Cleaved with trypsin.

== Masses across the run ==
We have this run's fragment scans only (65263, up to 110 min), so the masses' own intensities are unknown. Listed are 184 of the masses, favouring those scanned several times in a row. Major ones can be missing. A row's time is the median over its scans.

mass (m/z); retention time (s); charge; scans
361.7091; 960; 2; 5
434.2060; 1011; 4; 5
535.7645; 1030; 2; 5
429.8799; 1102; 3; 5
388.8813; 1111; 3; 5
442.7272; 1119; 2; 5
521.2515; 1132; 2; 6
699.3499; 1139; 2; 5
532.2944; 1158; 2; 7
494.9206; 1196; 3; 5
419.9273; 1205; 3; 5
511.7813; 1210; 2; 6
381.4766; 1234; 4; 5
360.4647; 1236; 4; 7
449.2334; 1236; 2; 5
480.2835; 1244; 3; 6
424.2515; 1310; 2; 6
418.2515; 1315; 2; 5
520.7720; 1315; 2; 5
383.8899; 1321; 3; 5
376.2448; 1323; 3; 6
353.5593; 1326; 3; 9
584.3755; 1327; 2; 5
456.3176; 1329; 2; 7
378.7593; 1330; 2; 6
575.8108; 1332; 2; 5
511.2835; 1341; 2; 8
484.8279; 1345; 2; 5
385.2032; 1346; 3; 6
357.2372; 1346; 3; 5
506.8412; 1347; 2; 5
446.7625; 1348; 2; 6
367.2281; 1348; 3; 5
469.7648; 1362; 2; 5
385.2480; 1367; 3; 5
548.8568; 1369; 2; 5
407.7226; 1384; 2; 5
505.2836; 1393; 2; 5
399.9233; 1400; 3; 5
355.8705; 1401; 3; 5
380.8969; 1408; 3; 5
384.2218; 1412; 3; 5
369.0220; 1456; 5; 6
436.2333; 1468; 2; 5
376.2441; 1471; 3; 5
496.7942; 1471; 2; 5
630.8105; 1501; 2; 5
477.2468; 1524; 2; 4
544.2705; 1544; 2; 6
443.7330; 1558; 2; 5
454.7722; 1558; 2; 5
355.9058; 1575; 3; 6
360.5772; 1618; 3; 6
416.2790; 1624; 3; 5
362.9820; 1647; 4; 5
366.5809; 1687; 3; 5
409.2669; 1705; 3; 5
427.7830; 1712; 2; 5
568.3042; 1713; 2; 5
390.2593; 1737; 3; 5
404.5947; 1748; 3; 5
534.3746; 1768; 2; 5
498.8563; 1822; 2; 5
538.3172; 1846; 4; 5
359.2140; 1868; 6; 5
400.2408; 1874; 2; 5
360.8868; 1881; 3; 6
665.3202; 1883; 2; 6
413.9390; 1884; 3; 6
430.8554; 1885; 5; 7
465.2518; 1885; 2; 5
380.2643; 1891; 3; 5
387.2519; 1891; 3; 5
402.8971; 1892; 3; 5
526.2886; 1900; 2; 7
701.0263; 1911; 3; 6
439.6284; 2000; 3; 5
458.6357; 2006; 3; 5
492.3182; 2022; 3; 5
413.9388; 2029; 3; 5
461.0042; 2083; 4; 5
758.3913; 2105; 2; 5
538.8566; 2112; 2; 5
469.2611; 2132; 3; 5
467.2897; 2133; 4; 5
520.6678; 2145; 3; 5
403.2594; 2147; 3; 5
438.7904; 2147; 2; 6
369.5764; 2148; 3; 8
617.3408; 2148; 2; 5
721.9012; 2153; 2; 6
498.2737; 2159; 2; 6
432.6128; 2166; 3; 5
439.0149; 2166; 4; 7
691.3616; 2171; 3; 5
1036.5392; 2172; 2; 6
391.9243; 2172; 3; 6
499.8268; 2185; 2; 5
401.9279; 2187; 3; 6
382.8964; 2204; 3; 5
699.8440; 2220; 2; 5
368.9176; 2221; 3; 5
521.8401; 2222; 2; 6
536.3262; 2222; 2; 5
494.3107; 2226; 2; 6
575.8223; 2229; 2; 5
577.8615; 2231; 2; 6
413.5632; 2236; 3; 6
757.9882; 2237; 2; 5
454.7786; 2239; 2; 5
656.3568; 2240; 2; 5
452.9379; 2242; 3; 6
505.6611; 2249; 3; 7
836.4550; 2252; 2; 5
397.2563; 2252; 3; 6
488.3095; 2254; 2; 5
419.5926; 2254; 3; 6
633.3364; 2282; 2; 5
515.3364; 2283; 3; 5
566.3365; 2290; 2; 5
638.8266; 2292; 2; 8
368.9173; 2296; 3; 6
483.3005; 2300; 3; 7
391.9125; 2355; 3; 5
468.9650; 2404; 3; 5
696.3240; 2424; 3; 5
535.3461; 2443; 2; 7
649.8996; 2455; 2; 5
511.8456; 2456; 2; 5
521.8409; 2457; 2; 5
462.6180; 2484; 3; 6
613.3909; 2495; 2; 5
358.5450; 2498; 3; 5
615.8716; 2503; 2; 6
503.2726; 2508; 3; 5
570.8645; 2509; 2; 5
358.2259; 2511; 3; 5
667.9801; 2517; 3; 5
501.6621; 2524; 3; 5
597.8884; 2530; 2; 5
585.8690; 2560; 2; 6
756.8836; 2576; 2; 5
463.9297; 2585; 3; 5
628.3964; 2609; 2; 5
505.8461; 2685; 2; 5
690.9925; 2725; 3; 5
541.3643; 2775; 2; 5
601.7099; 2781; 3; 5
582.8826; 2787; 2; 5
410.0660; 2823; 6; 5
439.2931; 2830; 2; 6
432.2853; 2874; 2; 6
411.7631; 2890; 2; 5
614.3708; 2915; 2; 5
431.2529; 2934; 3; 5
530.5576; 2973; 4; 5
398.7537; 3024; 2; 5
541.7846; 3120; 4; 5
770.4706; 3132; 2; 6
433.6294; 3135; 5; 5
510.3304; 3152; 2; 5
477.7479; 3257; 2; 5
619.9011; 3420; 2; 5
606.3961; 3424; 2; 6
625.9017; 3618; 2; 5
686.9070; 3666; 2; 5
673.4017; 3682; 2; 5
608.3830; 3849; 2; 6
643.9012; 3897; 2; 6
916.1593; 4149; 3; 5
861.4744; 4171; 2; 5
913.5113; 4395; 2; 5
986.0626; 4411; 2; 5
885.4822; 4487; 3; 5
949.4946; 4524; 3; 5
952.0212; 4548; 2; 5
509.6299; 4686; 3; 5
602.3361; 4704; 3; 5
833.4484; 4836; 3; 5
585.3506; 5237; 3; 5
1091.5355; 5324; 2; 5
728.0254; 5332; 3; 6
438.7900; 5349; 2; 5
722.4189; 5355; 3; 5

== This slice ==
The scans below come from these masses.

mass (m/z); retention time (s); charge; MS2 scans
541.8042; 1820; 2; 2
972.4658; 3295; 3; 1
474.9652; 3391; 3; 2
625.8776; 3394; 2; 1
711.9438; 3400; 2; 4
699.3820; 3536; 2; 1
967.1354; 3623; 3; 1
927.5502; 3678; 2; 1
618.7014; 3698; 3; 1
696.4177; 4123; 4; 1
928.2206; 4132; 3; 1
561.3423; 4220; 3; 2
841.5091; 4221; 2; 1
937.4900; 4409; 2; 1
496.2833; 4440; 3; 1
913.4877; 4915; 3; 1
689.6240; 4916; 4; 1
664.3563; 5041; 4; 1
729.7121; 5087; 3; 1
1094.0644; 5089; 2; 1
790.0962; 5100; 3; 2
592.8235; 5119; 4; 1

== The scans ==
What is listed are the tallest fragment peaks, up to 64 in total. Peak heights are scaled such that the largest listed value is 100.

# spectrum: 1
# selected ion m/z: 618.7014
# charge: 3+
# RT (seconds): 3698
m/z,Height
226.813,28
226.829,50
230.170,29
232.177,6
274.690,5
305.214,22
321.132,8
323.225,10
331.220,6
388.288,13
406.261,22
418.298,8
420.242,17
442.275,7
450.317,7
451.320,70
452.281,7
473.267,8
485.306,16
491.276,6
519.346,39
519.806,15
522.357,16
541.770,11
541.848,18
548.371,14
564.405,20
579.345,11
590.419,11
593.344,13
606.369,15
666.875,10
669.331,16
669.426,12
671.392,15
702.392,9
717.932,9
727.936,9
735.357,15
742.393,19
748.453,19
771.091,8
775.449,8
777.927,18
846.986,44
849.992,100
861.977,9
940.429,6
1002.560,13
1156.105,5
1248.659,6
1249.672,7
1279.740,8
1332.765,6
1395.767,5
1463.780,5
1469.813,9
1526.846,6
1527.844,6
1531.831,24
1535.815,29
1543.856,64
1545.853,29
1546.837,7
Candidates, best first:
* [TMTpro]-DK[TMTpro]GEFFAK[TMTpro] (prob. 99%)
Peak labels: y1 451.320, intact tag 305.214, b1 420.242, y2 522.357, b4++ 519.806, y6 1002.560, b5++ 593.344, y3 669.426, b6++ 666.875, b7++ 702.392, y7++ 717.932, y5++ 473.267

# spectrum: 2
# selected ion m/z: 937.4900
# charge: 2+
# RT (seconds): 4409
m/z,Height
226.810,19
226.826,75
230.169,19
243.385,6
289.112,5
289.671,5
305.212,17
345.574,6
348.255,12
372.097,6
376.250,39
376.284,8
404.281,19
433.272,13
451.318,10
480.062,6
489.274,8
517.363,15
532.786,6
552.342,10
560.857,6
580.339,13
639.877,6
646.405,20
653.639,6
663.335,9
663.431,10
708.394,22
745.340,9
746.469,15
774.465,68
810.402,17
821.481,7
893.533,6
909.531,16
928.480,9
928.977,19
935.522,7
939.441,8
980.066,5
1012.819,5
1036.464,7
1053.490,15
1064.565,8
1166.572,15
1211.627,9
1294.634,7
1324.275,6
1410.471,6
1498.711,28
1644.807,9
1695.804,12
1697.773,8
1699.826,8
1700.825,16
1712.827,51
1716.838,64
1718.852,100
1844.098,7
Candidates, best first:
* [TMTpro]-AGFQLNEFSSSGLGR (prob. 99%)
Peak labels: b1 376.250, y14 1498.711, b4 708.394, parent-NH3++ 928.977, y8 810.402, intact tag 305.212, y10 1053.490, y11 1166.572, b3 580.339, b2 433.272, a1 348.255, a3 552.342, y7 663.335, b8 1211.627, parent-H2O++ 928.480, y9 939.441, y5 489.274, b14 1699.826, b7 1064.565, b6 935.522, y10-NH3 1036.464, y12 1294.634, b5 821.481

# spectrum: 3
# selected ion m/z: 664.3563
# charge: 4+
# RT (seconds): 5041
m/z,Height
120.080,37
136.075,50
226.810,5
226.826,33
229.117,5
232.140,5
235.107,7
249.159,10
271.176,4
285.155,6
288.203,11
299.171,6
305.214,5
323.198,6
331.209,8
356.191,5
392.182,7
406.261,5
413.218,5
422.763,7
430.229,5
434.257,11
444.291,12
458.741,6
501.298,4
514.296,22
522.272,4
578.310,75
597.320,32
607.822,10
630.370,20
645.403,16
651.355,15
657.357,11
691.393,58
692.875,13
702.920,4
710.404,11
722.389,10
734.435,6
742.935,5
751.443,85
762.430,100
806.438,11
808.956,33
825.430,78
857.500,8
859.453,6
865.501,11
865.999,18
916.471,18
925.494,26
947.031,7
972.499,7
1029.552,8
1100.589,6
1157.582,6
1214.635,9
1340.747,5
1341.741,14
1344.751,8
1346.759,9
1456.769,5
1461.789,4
Candidates, best first:
* [TMTpro]-EYIDFAGGIAVNALGHAHPELR (prob. 99%)
Peak labels: b4 825.430, imm. Y 136.075, imm. F 120.080, b2 597.320, y4 514.296, y8 916.471, y5 651.355, y13++ 692.875, b1 434.257, y16++ 806.438, b3 710.404, y2 288.203, y12++ 657.357, y6 722.389, y11++ 607.822, y11 1214.635, y9 1029.552, b5 972.499, internal-YID 392.182, internal-AVN 285.155, y7 859.453, internal-NAL 299.171, y10 1100.589, y8++ 458.741, b8 1157.582, internal-AVNA 356.191, a1 406.261, y7++ 430.229, intact tag 305.214, y2-NH3 271.176

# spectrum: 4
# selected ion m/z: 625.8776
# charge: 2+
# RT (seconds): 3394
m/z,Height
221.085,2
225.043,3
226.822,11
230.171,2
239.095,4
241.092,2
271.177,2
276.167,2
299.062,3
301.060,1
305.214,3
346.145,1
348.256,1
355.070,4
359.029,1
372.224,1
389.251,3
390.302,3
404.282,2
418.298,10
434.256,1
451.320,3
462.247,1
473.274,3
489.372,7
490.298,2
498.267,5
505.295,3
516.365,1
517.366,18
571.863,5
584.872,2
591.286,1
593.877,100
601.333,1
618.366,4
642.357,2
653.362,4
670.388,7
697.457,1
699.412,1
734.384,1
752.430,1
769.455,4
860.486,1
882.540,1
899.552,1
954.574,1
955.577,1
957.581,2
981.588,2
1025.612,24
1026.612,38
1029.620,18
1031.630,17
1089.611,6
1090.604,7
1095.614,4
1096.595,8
Candidates, best first:
* [TMTpro]-LVPM[Oxidation]TTIR (prob. 90%)
Peak labels: parent-CH4SO++ 593.877, b2 517.366, b1 418.298, a2 489.372, y6-CH4SO 670.388, y7-CH4SO 769.455, intact tag 305.214, y4-NH3 473.274, y3 389.251, a1 390.302, y2-NH3 271.177, y4 490.298, b4-CH4SO 697.457, y6 734.384, y3-NH3 372.224, b6-CH4SO 899.552

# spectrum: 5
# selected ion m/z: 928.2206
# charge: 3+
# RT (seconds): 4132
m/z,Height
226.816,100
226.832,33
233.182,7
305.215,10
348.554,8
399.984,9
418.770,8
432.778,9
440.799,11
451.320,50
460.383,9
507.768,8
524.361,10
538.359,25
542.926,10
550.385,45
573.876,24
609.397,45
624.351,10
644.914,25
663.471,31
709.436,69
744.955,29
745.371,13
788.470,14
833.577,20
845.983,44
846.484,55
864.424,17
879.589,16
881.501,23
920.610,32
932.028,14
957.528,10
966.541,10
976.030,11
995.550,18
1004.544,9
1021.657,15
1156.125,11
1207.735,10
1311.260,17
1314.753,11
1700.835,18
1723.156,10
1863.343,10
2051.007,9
Candidates, best first:
* [TMTpro]-AK[TMTpro]APVAAAEASDATSGLIVK[TMTpro] (prob. 99%)
Peak labels: b9++ 709.436, b12++ M+1 846.484, y1 451.320, y2 550.385, b7++ 609.397, b12++ 845.983, y6 920.610, y3 663.471, b10++ 744.955, b5++ 538.359, b8++ 644.914, b6++ 573.876, b13++ 881.501, y5 833.577, b3 879.589, y7 1021.657, b11++ 788.470, b14++ 932.028, intact tag 305.215, b15-H2O++ 966.541

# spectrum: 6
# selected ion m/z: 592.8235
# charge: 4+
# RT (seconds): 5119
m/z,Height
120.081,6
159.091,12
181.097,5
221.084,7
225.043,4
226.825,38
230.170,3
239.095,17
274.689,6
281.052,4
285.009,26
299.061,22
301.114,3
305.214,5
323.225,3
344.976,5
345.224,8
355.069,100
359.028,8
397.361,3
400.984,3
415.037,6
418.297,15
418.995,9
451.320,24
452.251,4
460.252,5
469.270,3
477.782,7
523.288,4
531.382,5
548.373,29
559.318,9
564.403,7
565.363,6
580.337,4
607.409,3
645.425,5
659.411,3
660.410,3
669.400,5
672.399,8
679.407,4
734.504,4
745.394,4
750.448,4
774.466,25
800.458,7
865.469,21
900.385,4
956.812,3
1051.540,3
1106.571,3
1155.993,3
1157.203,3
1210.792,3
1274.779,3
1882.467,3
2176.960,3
Candidates, best first:
* [TMTpro]-IFNADWVIDGEQQPK[TMTpro] (prob. 99%)
Peak labels: y2 548.373, y1 451.320, b5 865.469, b1 418.297, imm. W 159.091, y2++ 274.689, imm. F 120.081, b2 565.363, intact tag 305.214, b4 750.448, b3 679.407, b6 1051.540, internal-NAD 301.114, y3-NH3 659.411

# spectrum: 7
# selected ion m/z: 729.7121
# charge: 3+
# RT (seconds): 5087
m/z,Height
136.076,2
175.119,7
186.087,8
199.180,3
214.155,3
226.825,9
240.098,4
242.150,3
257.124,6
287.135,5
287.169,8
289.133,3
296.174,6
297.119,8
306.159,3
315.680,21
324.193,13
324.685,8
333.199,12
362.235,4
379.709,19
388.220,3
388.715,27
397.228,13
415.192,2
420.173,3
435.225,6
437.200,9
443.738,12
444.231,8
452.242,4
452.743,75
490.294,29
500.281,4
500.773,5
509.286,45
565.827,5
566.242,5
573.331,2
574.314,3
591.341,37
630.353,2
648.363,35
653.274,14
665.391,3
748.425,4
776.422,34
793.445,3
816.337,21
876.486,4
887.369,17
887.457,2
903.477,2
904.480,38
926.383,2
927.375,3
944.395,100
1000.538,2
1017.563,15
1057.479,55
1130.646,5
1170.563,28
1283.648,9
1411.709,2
Candidates, best first:
* [TMTpro]-GQTGQQLLLGAYSEMMR (prob. 99%)
Peak labels: y8 944.395, y9 1057.479, b6 904.480, b3 591.341, b4 648.363, b5 776.422, b2 490.294, y10 1170.563, y6 816.337, y7 887.369, b7 1017.563, y5 653.274, y3 437.200, y11 1283.648, internal-GQ 186.087, y1 175.119, internal-QQ 257.124, internal-QTG 287.135, b8 1130.646, y4 566.242, b1 362.235, a6 876.486, a5 748.425, y2-NH3 289.133, y8-NH3 927.375, y2 306.159, internal-QL 242.150, internal-QL-CO 214.155, y3-NH3 420.173, b3-NH3 574.314, b3-H2O 573.331, internal-QTGQ 415.192, y12 1411.709, imm. Y 136.076, b7-NH3 1000.538, y8-H2O 926.383, b4-H2O 630.353, b6-NH3 887.457

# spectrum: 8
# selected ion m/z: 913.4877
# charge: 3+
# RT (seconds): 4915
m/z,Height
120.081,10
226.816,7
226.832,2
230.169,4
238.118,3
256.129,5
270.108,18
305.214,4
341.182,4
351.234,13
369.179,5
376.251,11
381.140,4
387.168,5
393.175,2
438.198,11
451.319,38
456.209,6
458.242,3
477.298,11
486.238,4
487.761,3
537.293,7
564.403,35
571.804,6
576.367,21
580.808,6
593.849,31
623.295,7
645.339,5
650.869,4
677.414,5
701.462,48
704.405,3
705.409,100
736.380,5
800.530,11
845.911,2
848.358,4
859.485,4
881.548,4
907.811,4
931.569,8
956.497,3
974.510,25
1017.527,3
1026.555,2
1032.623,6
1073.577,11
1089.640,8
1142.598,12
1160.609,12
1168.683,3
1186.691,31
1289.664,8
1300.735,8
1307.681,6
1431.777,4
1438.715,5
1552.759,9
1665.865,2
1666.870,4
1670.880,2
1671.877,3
Candidates, best first:
* [TMTpro]-ATVEPGDVSFMNPGTMVHLK[TMTpro] (prob. 99%)
Peak labels: b4 705.409, y3 701.462, y1 451.319, y2 564.403, y8 1186.691, y8++ 593.849, b7 974.510, b3 576.367, internal-PGD 270.108, y3++ 351.234, b9-H2O 1142.598, b9 1160.609, y4 800.530, b1 376.251, b8 1073.577, b2 477.298, imm. F 120.081, b12 1552.759, b10-H2O 1289.664, y7 1089.640, y5 931.569, y9 1300.735, internal-PGTMVH 623.295, b10 1307.681, internal-PGDVS 456.209, y6 1032.623, a4 677.414, b11 1438.715, internal-PGT 256.129, internal-PGDV 369.179, internal-PGTM 387.168, y10 1431.777, y9++ 650.869, intact tag 305.214, internal-PGTMV 486.238, y12 M+1 1666.870, b6 859.485, parent-NH3+++ 907.811, y8-H2O 1168.683, y16++ 1017.527, internal-PGT-H2O 238.118, b7-H2O 956.497, y12 1665.865

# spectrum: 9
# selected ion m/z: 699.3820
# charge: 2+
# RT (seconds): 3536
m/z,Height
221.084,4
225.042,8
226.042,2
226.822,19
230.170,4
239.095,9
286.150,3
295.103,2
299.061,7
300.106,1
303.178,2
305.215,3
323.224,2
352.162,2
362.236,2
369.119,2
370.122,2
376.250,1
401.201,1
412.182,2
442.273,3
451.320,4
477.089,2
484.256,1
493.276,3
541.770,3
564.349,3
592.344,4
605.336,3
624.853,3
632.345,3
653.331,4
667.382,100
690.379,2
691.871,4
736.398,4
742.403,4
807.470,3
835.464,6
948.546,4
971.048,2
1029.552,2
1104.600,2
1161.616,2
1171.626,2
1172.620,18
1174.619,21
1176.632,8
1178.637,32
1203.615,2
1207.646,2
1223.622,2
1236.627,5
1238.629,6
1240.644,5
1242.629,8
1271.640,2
Candidates, best first:
* [TMTpro]-GMVGSVLM[Oxidation]QR (prob. 90%)
Peak labels: parent-CH4SO++ 667.382, b6 835.464, b7 948.546, b3 592.344, b5 736.398, a6 807.470, y2-NH3 286.150, intact tag 305.215, a3 564.349, b2 493.276, b1 362.236, y2 303.178, parent-H2O++ 690.379

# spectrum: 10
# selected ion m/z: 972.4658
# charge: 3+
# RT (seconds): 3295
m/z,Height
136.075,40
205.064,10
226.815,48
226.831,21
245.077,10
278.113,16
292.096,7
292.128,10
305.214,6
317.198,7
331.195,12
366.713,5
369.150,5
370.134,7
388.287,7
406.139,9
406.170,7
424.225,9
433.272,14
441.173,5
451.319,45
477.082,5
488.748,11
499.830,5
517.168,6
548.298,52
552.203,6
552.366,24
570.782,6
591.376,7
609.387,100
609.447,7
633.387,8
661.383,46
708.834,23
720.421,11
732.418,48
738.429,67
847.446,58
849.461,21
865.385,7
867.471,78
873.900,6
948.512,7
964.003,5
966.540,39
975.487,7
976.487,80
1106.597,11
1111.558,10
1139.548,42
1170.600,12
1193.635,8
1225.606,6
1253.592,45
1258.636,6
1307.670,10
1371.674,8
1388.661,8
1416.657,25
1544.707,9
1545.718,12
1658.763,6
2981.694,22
Candidates, best first:
* [TMTpro]-QDIADEYNYQNSGM[Oxidation]VEEGTK[TMTpro] (prob. 99%)
Peak labels: y3 609.387, b6 976.487, y5 867.471, y4 738.429, b5 847.446, b2 548.298, b4 732.418, b3 661.383, y1 451.319, b8 1253.592, b7 1139.548, imm. Y 136.075, y6 966.540, b9 1416.657, y2 552.366, y5-H2O 849.461, internal-YN 278.113, b1 433.272, y8 1170.600, b10 M+1 1545.718, y8-CH4SO 1106.597, y4-H2O 720.421, internal-DE 245.077, y10-CH4SO 1307.670, a7 1111.558, internal-YQ 292.128, internal-GM[Oxidation] 205.064, internal-NSGM[Oxidation] 406.139, b10 1544.707, a9 1388.661, y10 1371.674, a3 633.387, y9-CH4SO 1193.635, internal-NYQ 406.170, internal-SGM[Oxidation] 292.096, y3-H2O 591.376, a8 1225.606, intact tag 305.214, b11 1658.763, internal-YNY 441.173

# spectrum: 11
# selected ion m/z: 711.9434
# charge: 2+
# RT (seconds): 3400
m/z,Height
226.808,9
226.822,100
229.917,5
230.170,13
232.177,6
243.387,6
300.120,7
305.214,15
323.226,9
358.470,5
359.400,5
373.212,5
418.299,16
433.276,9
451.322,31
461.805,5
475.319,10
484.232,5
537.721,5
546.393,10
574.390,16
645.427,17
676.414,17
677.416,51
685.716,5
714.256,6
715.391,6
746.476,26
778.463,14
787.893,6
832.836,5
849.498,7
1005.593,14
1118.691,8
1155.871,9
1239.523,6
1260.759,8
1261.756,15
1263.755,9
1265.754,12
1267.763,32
Candidates, best first:
* [TMTpro]-LGVATPEK[TMTpro] (prob. 99%)
Peak labels: y3 677.416, y1 451.322, b5 746.476, b4 645.427, b1 418.299, b3 574.390, intact tag 305.214, y7 1005.593, y4 778.463, a3 546.393, b2 475.319, y5 849.498

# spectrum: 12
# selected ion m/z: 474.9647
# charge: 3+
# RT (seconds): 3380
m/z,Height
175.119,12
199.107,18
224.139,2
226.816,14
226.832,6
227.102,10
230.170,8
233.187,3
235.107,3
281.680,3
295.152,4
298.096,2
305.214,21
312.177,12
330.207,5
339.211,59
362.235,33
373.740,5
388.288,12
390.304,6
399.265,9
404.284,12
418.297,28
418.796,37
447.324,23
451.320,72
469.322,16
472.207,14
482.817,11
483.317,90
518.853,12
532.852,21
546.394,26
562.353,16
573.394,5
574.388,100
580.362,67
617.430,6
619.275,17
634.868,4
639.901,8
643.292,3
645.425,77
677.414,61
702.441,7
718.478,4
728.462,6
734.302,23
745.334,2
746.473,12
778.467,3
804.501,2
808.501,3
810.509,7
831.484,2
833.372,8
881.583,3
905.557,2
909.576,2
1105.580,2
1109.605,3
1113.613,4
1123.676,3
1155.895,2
The same neutral mass as scan 11, in a different charge state and at about the same time. The peaks in common include that scan's b1, b3, b4, b5, y1, y3 and y4.
Candidates, best first:
* [TMTpro]-LGVATPEK[TMTpro] (prob. 99%)
Peak labels: b3 574.388, b4 645.425, y1 451.320, y2 580.362, y3 677.414, y3++ 339.211, b1 418.297, a3 546.394, a2 447.324, intact tag 305.214, internal-TP 199.107, y2-H2O 562.353, b5 746.473, internal-PE 227.102, b5-H2O 728.462, a1 390.304, a4 617.430, y3-H2O++ 330.207, a5 718.478, y2-H2O++ 281.680, y4 778.467, y5-H2O 831.484

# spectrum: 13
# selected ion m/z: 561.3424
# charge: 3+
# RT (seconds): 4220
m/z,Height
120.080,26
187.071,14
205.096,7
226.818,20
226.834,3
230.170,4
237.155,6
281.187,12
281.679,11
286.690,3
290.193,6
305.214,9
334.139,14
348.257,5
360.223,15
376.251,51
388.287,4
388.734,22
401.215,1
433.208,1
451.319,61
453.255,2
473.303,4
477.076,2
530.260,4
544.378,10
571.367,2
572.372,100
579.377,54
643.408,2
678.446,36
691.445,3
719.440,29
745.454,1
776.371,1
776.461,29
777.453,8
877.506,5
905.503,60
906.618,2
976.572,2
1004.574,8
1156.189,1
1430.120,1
Candidates, best first:
* [TMTpro]-APVFGEVVQK[TMTpro] (prob. 99%)
Peak labels: b3 572.372, y1 451.319, b6 905.503, y2 579.377, b1 376.251, y3 678.446, b5 776.461, b4 719.440, imm. F 120.080, internal-FGE 334.139, internal-GE 187.071, y2-NH3++ 281.679, a3 544.378, intact tag 305.214, b7 1004.574, internal-FG 205.096, y2++ 290.193, a6 877.506, a1 348.257, internal-PVFGE 530.260, b2 473.303, a4 691.445, a7 976.572, internal-PVFG 401.215, internal-VFGE 433.208

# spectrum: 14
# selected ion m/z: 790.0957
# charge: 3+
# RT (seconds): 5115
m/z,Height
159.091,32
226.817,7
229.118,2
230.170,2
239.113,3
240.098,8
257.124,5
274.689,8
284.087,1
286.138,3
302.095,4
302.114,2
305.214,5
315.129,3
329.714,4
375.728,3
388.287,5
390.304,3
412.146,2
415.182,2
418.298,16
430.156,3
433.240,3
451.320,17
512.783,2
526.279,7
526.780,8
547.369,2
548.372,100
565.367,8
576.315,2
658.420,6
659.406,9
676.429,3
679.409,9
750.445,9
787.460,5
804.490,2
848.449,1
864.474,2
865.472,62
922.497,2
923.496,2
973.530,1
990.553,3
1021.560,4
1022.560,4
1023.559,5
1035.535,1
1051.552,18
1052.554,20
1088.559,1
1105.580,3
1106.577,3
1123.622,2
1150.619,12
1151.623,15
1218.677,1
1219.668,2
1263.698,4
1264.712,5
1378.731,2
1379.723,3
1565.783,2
The same neutral mass as scan 6, in a different charge state and at about the same time. The peaks in common include that scan's b2, b3, b4, b5, b6, y1, y2 and y2++.
Candidates, best first:
* [TMTpro]-IFNADWVIDGEQQPK[TMTpro] (prob. 99%)
Peak labels: y2 548.372, b5 865.472, imm. W 159.091, b6 M+1 1052.554, b6 1051.552, y1 451.320, b1 418.298, b7 M+1 1151.623, b7 1150.619, y3-NH3 659.406, b4 750.445, b3 679.409, b2 565.367, y2++ 274.689, y3-H2O 658.420, internal-QQ 257.124, intact tag 305.214, a6 1023.559, y4-NH3 787.460, b8 M+1 1264.712, internal-DGE 302.095, b8 1263.698, y3 676.429, a1 390.304, y7 M+1 1106.577, y7 1105.580, y6 990.553, internal-DGEQ 430.156, internal-IDG 286.138, internal-GEQ 315.129, b9 M+1 1379.723, y4 804.490, b9 1378.731, internal-IDGE 415.182, internal-DW 302.114, internal-ID 229.118, b5-NH3 848.449, internal-DGE-H2O 284.087, y7-NH3 1088.559, y6-NH3 973.530

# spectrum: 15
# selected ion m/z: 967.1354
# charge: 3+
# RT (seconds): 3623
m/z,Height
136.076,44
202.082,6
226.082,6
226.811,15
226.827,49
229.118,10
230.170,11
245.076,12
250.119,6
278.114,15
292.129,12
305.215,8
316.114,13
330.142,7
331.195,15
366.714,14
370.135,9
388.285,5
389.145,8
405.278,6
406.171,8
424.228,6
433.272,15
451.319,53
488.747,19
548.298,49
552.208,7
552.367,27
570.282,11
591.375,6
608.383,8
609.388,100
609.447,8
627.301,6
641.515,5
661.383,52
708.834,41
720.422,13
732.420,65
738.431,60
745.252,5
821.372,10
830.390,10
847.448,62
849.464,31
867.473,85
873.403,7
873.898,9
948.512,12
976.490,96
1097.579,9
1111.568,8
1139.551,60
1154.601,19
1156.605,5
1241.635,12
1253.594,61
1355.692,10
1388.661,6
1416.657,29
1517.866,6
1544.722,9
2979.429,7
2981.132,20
Compared with scan 10, the neutral mass is about 15.99 Da lighter. The peaks in common include that scan's b8, b9, b10, y1, y2, y3, y4 and y5. Shifted by that mass: that scan's y8 to 1154.601.
Candidates, best first:
* [TMTpro]-QDIADEYNYQNSGMVEEGTK[TMTpro] (prob. 99%)
Peak labels: y3 609.388, b6 976.490, y5 867.473, b4 732.420, b5 847.448, b8 1253.594, b7 1139.551, y4 738.431, y1 451.319, b3 661.383, b2 548.298, imm. Y 136.076, y5-H2O 849.464, b9 1416.657, y2 552.367, y8 1154.601, internal-YN 278.114, b1 433.272, y4-H2O 720.422, internal-ADE 316.114, internal-YQ 292.129, y9 1241.635, internal-DE 245.076, internal-DI 229.118, b10 1544.722, y7 1097.579, internal-NYQ 406.171, intact tag 305.215, internal-QNS 330.142, internal-NS 202.082, y3-H2O 591.375, internal-YN-CO 250.119, a9 1388.661, a1 405.278

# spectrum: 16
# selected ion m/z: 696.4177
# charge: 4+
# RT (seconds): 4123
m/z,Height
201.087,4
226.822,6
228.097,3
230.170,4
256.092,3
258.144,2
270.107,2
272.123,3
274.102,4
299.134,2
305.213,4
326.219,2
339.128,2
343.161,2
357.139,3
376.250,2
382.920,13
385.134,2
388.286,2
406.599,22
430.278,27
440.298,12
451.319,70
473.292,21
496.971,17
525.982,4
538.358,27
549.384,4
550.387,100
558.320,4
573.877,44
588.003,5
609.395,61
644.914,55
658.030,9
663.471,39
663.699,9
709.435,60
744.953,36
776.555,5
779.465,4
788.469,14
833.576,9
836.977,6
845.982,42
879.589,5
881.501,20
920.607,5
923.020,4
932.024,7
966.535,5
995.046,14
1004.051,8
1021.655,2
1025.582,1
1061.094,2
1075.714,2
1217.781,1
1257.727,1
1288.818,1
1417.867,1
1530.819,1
Same neutral mass as scan 5, in a different charge state and at about the same time. Shared peaks include that scan's b13++, b14++, y1, y2, y3, y5, y6 and y7.
Candidates, best first:
* [TMTpro]-AK[TMTpro]APVAAAEASDATSGLIVK[TMTpro] (prob. 99%)
Peak labels: y2 550.387, y1 451.319, b7++ 609.395, b9++ 709.435, b8++ 644.914, b6++ 573.877, b12++ 845.982, y3 663.471, b10++ 744.953, b5++ 538.358, b13++ 881.501, b11++ 788.469, b16-H2O++ 995.046, b3++ 440.298, y5 833.576, b16++ 1004.051, b14++ 932.024, b12-H2O++ 836.977, y4 776.555, y6 920.607, b15-H2O++ 966.535, b3 879.589, b11-H2O++ 779.465, b14-H2O++ 923.020, internal-ASD 274.102, intact tag 305.213, internal-AE 201.087, internal-AAE 272.123, internal-ASD-H2O 256.092, b1 376.250, internal-SGL 258.144, b5 1075.714, internal-AAAE 343.161, y7 1021.655, b8 1288.818, b7 1217.781, b9 1417.867

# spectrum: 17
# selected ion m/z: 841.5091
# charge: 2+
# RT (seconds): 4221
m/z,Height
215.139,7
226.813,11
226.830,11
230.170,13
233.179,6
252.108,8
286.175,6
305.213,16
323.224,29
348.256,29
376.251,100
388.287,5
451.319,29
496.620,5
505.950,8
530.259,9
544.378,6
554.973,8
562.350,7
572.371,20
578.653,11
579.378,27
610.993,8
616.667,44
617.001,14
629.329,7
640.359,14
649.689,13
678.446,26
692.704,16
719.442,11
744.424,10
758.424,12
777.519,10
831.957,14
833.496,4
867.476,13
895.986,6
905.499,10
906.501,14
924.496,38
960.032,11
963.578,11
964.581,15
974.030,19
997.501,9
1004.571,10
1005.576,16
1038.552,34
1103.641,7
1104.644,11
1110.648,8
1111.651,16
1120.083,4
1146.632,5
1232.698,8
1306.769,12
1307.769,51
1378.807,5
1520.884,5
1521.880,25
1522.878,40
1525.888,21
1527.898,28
The same neutral mass as scan 13, at another charge and at about the same time. Recurring here: scan 13's b1, b3, b4, b6, b7, y1, y2 and y3.
Candidates, best first:
* [TMTpro]-APVFGEVVQK[TMTpro] (prob. 99%)
Peak labels: b1 376.251, y1 451.319, a1 348.256, y2 579.378, y3 678.446, b3 572.371, intact tag 305.213, y9 1306.769, y6 963.578, b4 719.442, y4 777.519, b6 905.499, b7 1004.571, internal-PVFGE 530.259, y7 1110.648, internal-PVFGEV 629.329, b8 1103.641, y2-NH3 562.350, a3 544.378

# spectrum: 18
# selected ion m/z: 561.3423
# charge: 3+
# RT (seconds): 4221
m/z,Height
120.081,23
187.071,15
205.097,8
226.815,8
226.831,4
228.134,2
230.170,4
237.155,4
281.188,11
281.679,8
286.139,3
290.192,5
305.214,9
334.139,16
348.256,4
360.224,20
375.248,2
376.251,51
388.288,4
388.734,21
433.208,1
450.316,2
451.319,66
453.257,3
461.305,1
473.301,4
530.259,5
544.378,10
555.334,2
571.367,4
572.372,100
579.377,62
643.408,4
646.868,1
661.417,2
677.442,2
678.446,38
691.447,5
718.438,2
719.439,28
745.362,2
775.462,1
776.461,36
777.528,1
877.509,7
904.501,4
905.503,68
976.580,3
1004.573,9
Same precursor as scan 13 and at about the same time. Shared peaks include that scan's b4, b5, b6, b7, y1, y2, y2++ and y3.
Candidates, best first:
* [TMTpro]-APVFGEVVQK[TMTpro] (prob. 99%)
Peak labels: b3 572.372, b6 905.503, y1 451.319, y2 579.377, b1 376.251, y3 678.446, b5 776.461, b4 719.439, imm. F 120.081, internal-FGE 334.139, internal-GE 187.071, a3 544.378, b7 1004.573, intact tag 305.214, internal-FG 205.097, y2-NH3++ 281.679, a6 877.509, a4 691.447, y2++ 290.192, internal-PVFGE 530.259, a1 348.256, b2 473.301, internal-GEV 286.139, a7 976.580, parent-H2O+++ 555.334, internal-VQ 228.134, y3-NH3 661.417, internal-VFGE 433.208

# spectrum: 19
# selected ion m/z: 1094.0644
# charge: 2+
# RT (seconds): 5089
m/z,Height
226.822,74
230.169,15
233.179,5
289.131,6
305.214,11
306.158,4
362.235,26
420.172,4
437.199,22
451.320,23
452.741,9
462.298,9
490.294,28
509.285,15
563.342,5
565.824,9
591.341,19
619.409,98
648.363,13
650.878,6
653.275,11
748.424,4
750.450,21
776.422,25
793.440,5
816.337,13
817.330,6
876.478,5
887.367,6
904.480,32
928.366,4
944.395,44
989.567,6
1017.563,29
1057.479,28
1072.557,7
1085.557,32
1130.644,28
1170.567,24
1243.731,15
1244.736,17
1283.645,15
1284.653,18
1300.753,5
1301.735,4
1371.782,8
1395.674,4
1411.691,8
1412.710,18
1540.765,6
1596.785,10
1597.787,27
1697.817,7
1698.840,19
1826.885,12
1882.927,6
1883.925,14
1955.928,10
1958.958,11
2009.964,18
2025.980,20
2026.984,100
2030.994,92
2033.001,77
The same neutral mass as scan 7, in a different charge state and at about the same time. Recurring here: that scan's y3, y5, y6, y7, y8, y9, y10 and y11.
Candidates, best first:
* [TMTpro]-GQTGQQLLLGAYSEMMR (prob. 99%)
Peak labels: y8 944.395, b6 904.480, parent-NH3++ 1085.557, b7 1017.563, b8 1130.644, b2 490.294, y9 1057.479, b1 362.235, b5 776.422, y10 1170.567, y3 437.199, b3 591.341, y11 M+1 1284.653, b9 M+1 1244.736, b9 1243.731, y11 1283.645, b4 648.363, y6 816.337, intact tag 305.214, y5 653.275, y14 1596.785, a2 462.298, b11 1371.782, y7 887.367, a7 989.567, y2-NH3 289.131, b10 1300.753, a3 563.342, y2 306.158, a5 748.424, y3-NH3 420.172

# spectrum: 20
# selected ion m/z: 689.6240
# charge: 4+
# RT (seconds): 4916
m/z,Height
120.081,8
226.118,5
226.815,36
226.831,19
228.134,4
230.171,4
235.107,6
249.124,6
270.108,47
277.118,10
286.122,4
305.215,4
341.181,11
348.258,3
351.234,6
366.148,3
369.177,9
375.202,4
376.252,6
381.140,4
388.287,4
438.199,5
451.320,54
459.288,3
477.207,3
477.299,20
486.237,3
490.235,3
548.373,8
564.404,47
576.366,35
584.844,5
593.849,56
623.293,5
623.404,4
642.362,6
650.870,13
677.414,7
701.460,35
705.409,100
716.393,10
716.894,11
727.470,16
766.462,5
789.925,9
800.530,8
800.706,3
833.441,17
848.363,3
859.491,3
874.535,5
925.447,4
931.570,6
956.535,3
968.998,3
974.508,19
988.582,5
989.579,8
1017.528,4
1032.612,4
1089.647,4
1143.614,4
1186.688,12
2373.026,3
Candidates, best first:
* [TMTpro]-ATVEP[Oxidation]GDVSFMNPGTMVHLK[TMTpro] isolated at M+1 (prob. 85%)
Peak labels: b4 705.409, y8++ 593.849, y1 451.320, y2 564.404, y3 701.460, b3 576.366, b2 477.299, y12++ 833.441, y9++ 650.870, y8 1186.688, y10++ M+1 716.894, y10++ 716.393, y11++ 789.925, y4 800.530, imm. F 120.081, a3 548.373, a4 677.414, y3++ 351.234, b1 376.252, internal-SF 235.107, y5 931.570, y9-NH3++ 642.362, internal-PGTMVH 623.293, y8-H2O++ 584.844, y6 1032.612, y7 1089.647, intact tag 305.215, internal-SFM 366.148, internal-PGTMV 486.237, y15++ 968.998, a1 348.258, b2-H2O 459.288

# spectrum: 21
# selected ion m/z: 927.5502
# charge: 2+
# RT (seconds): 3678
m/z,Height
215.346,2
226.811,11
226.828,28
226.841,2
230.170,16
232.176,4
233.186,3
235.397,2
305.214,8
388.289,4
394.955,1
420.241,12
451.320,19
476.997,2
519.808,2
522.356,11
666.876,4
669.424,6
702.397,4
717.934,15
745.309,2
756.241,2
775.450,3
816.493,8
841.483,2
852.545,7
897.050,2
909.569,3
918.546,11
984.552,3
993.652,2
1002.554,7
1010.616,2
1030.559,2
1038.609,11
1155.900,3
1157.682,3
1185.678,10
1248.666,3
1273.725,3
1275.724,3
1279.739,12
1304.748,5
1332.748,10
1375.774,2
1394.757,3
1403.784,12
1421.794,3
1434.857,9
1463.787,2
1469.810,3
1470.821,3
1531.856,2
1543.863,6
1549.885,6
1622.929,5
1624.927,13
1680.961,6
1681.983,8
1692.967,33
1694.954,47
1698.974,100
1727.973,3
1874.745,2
Same neutral mass as scan 1, at another charge and at about the same time. Recurring here: that scan's b4++, b6++, b7++, y1, y2, y3, y6 and y7++.
Candidates, best first:
* [TMTpro]-DK[TMTpro]GEFFAK[TMTpro] (prob. 99%)
Peak labels: y1 451.320, y7++ 717.934, b1 420.241, b7 1403.784, y2 522.356, parent-H2O++ 918.546, b4 1038.609, b5 1185.678, b6 1332.748, y7 1434.857, intact tag 305.214, y4 816.493, y6 1002.554, b2 852.545, y3 669.424, a6 1304.748, b6++ 666.876, b7++ 702.397, a5 1157.682, b3 909.569, y6-H2O 984.552, b4++ 519.808, a4 1010.616

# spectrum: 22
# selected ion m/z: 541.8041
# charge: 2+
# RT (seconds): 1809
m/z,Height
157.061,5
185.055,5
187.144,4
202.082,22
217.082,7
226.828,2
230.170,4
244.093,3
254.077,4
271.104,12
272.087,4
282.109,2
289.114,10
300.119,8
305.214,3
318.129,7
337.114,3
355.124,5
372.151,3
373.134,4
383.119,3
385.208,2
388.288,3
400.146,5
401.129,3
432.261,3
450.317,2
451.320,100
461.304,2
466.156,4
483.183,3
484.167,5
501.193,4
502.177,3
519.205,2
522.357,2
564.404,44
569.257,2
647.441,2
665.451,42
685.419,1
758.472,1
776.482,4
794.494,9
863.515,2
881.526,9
Candidates, best first:
* SNSETIK[TMTpro] (prob. 99%)
Peak labels: y1 451.320, y2 564.404, y3 665.451, b2 202.082, b3-H2O 271.104, b3 289.114, y4 794.494, y5 881.526, internal-SET-H2O 300.119, internal-SE 217.082, internal-SET 318.129, b4-H2O 400.146, b2-NH3 185.055, b3-NH3 272.087, y4-H2O 776.482, b5-H2O 501.193, intact tag 305.214, b4-NH3 401.129, y5-H2O++ 432.261, b5-NH3 502.177, y3-H2O 647.441, y5-H2O 863.515, b5 519.205

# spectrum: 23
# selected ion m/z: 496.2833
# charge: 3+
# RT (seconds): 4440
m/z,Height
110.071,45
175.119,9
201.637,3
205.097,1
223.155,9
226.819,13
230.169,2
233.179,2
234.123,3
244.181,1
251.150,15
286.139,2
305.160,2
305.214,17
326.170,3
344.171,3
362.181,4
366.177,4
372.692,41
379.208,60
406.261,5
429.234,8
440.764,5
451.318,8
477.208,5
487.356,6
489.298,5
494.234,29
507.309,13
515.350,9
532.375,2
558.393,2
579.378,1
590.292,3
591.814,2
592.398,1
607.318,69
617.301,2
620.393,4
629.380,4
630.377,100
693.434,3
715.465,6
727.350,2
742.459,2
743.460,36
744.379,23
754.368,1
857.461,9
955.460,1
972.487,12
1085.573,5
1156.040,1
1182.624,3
Candidates, best first:
* [TMTpro]-PIDLHLDGFR (prob. 99%)
Peak labels: b3 630.377, y5 607.318, y3 379.208, imm. H 110.071, y6++ 372.692, b4 743.460, y4 494.234, y6 744.379, intact tag 305.214, internal-LH 251.150, y8 972.487, y1 175.119, b2 515.350, y7 857.461, internal-LH-CO 223.155, y7++ 429.234, a4 715.465, a2 487.356, y9 1085.573, y4-NH3 477.208, b5++ 440.764, internal-DLH 366.177, y3-NH3 362.181, y5-NH3 590.292, y2-NH3 305.160, internal-LDG 286.139, y6-NH3 727.350, internal-GF 205.097, y8-NH3 955.460

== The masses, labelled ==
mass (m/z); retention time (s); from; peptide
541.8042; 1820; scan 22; SNSETIK[TMTpro]
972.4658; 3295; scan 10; [TMTpro]-QDIADEYNYQNSGM[Oxidation]VEEGTK[TMTpro]
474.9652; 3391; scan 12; [TMTpro]-LGVATPEK[TMTpro]
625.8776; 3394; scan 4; [TMTpro]-LVPM[Oxidation]TTIR
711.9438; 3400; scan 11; [TMTpro]-LGVATPEK[TMTpro]
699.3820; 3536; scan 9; [TMTpro]-GMVGSVLM[Oxidation]QR
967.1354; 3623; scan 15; [TMTpro]-QDIADEYNYQNSGMVEEGTK[TMTpro]
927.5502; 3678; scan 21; [TMTpro]-DK[TMTpro]GEFFAK[TMTpro]
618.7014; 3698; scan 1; [TMTpro]-DK[TMTpro]GEFFAK[TMTpro]
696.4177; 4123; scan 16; [TMTpro]-AK[TMTpro]APVAAAEASDATSGLIVK[TMTpro]
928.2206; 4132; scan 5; [TMTpro]-AK[TMTpro]APVAAAEASDATSGLIVK[TMTpro]
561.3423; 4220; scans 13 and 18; [TMTpro]-APVFGEVVQK[TMTpro]
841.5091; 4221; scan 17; [TMTpro]-APVFGEVVQK[TMTpro]
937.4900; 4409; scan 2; [TMTpro]-AGFQLNEFSSSGLGR
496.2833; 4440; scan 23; [TMTpro]-PIDLHLDGFR
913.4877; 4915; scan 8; [TMTpro]-ATVEPGDVSFMNPGTMVHLK[TMTpro]
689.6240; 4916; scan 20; [TMTpro]-ATVEP[Oxidation]GDVSFMNPGTMVHLK[TMTpro] isolated at M+1
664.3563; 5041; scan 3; [TMTpro]-EYIDFAGGIAVNALGHAHPELR
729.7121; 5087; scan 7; [TMTpro]-GQTGQQLLLGAYSEMMR
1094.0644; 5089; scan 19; [TMTpro]-GQTGQQLLLGAYSEMMR
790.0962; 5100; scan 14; [TMTpro]-IFNADWVIDGEQQPK[TMTpro]
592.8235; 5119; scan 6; [TMTpro]-IFNADWVIDGEQQPK[TMTpro]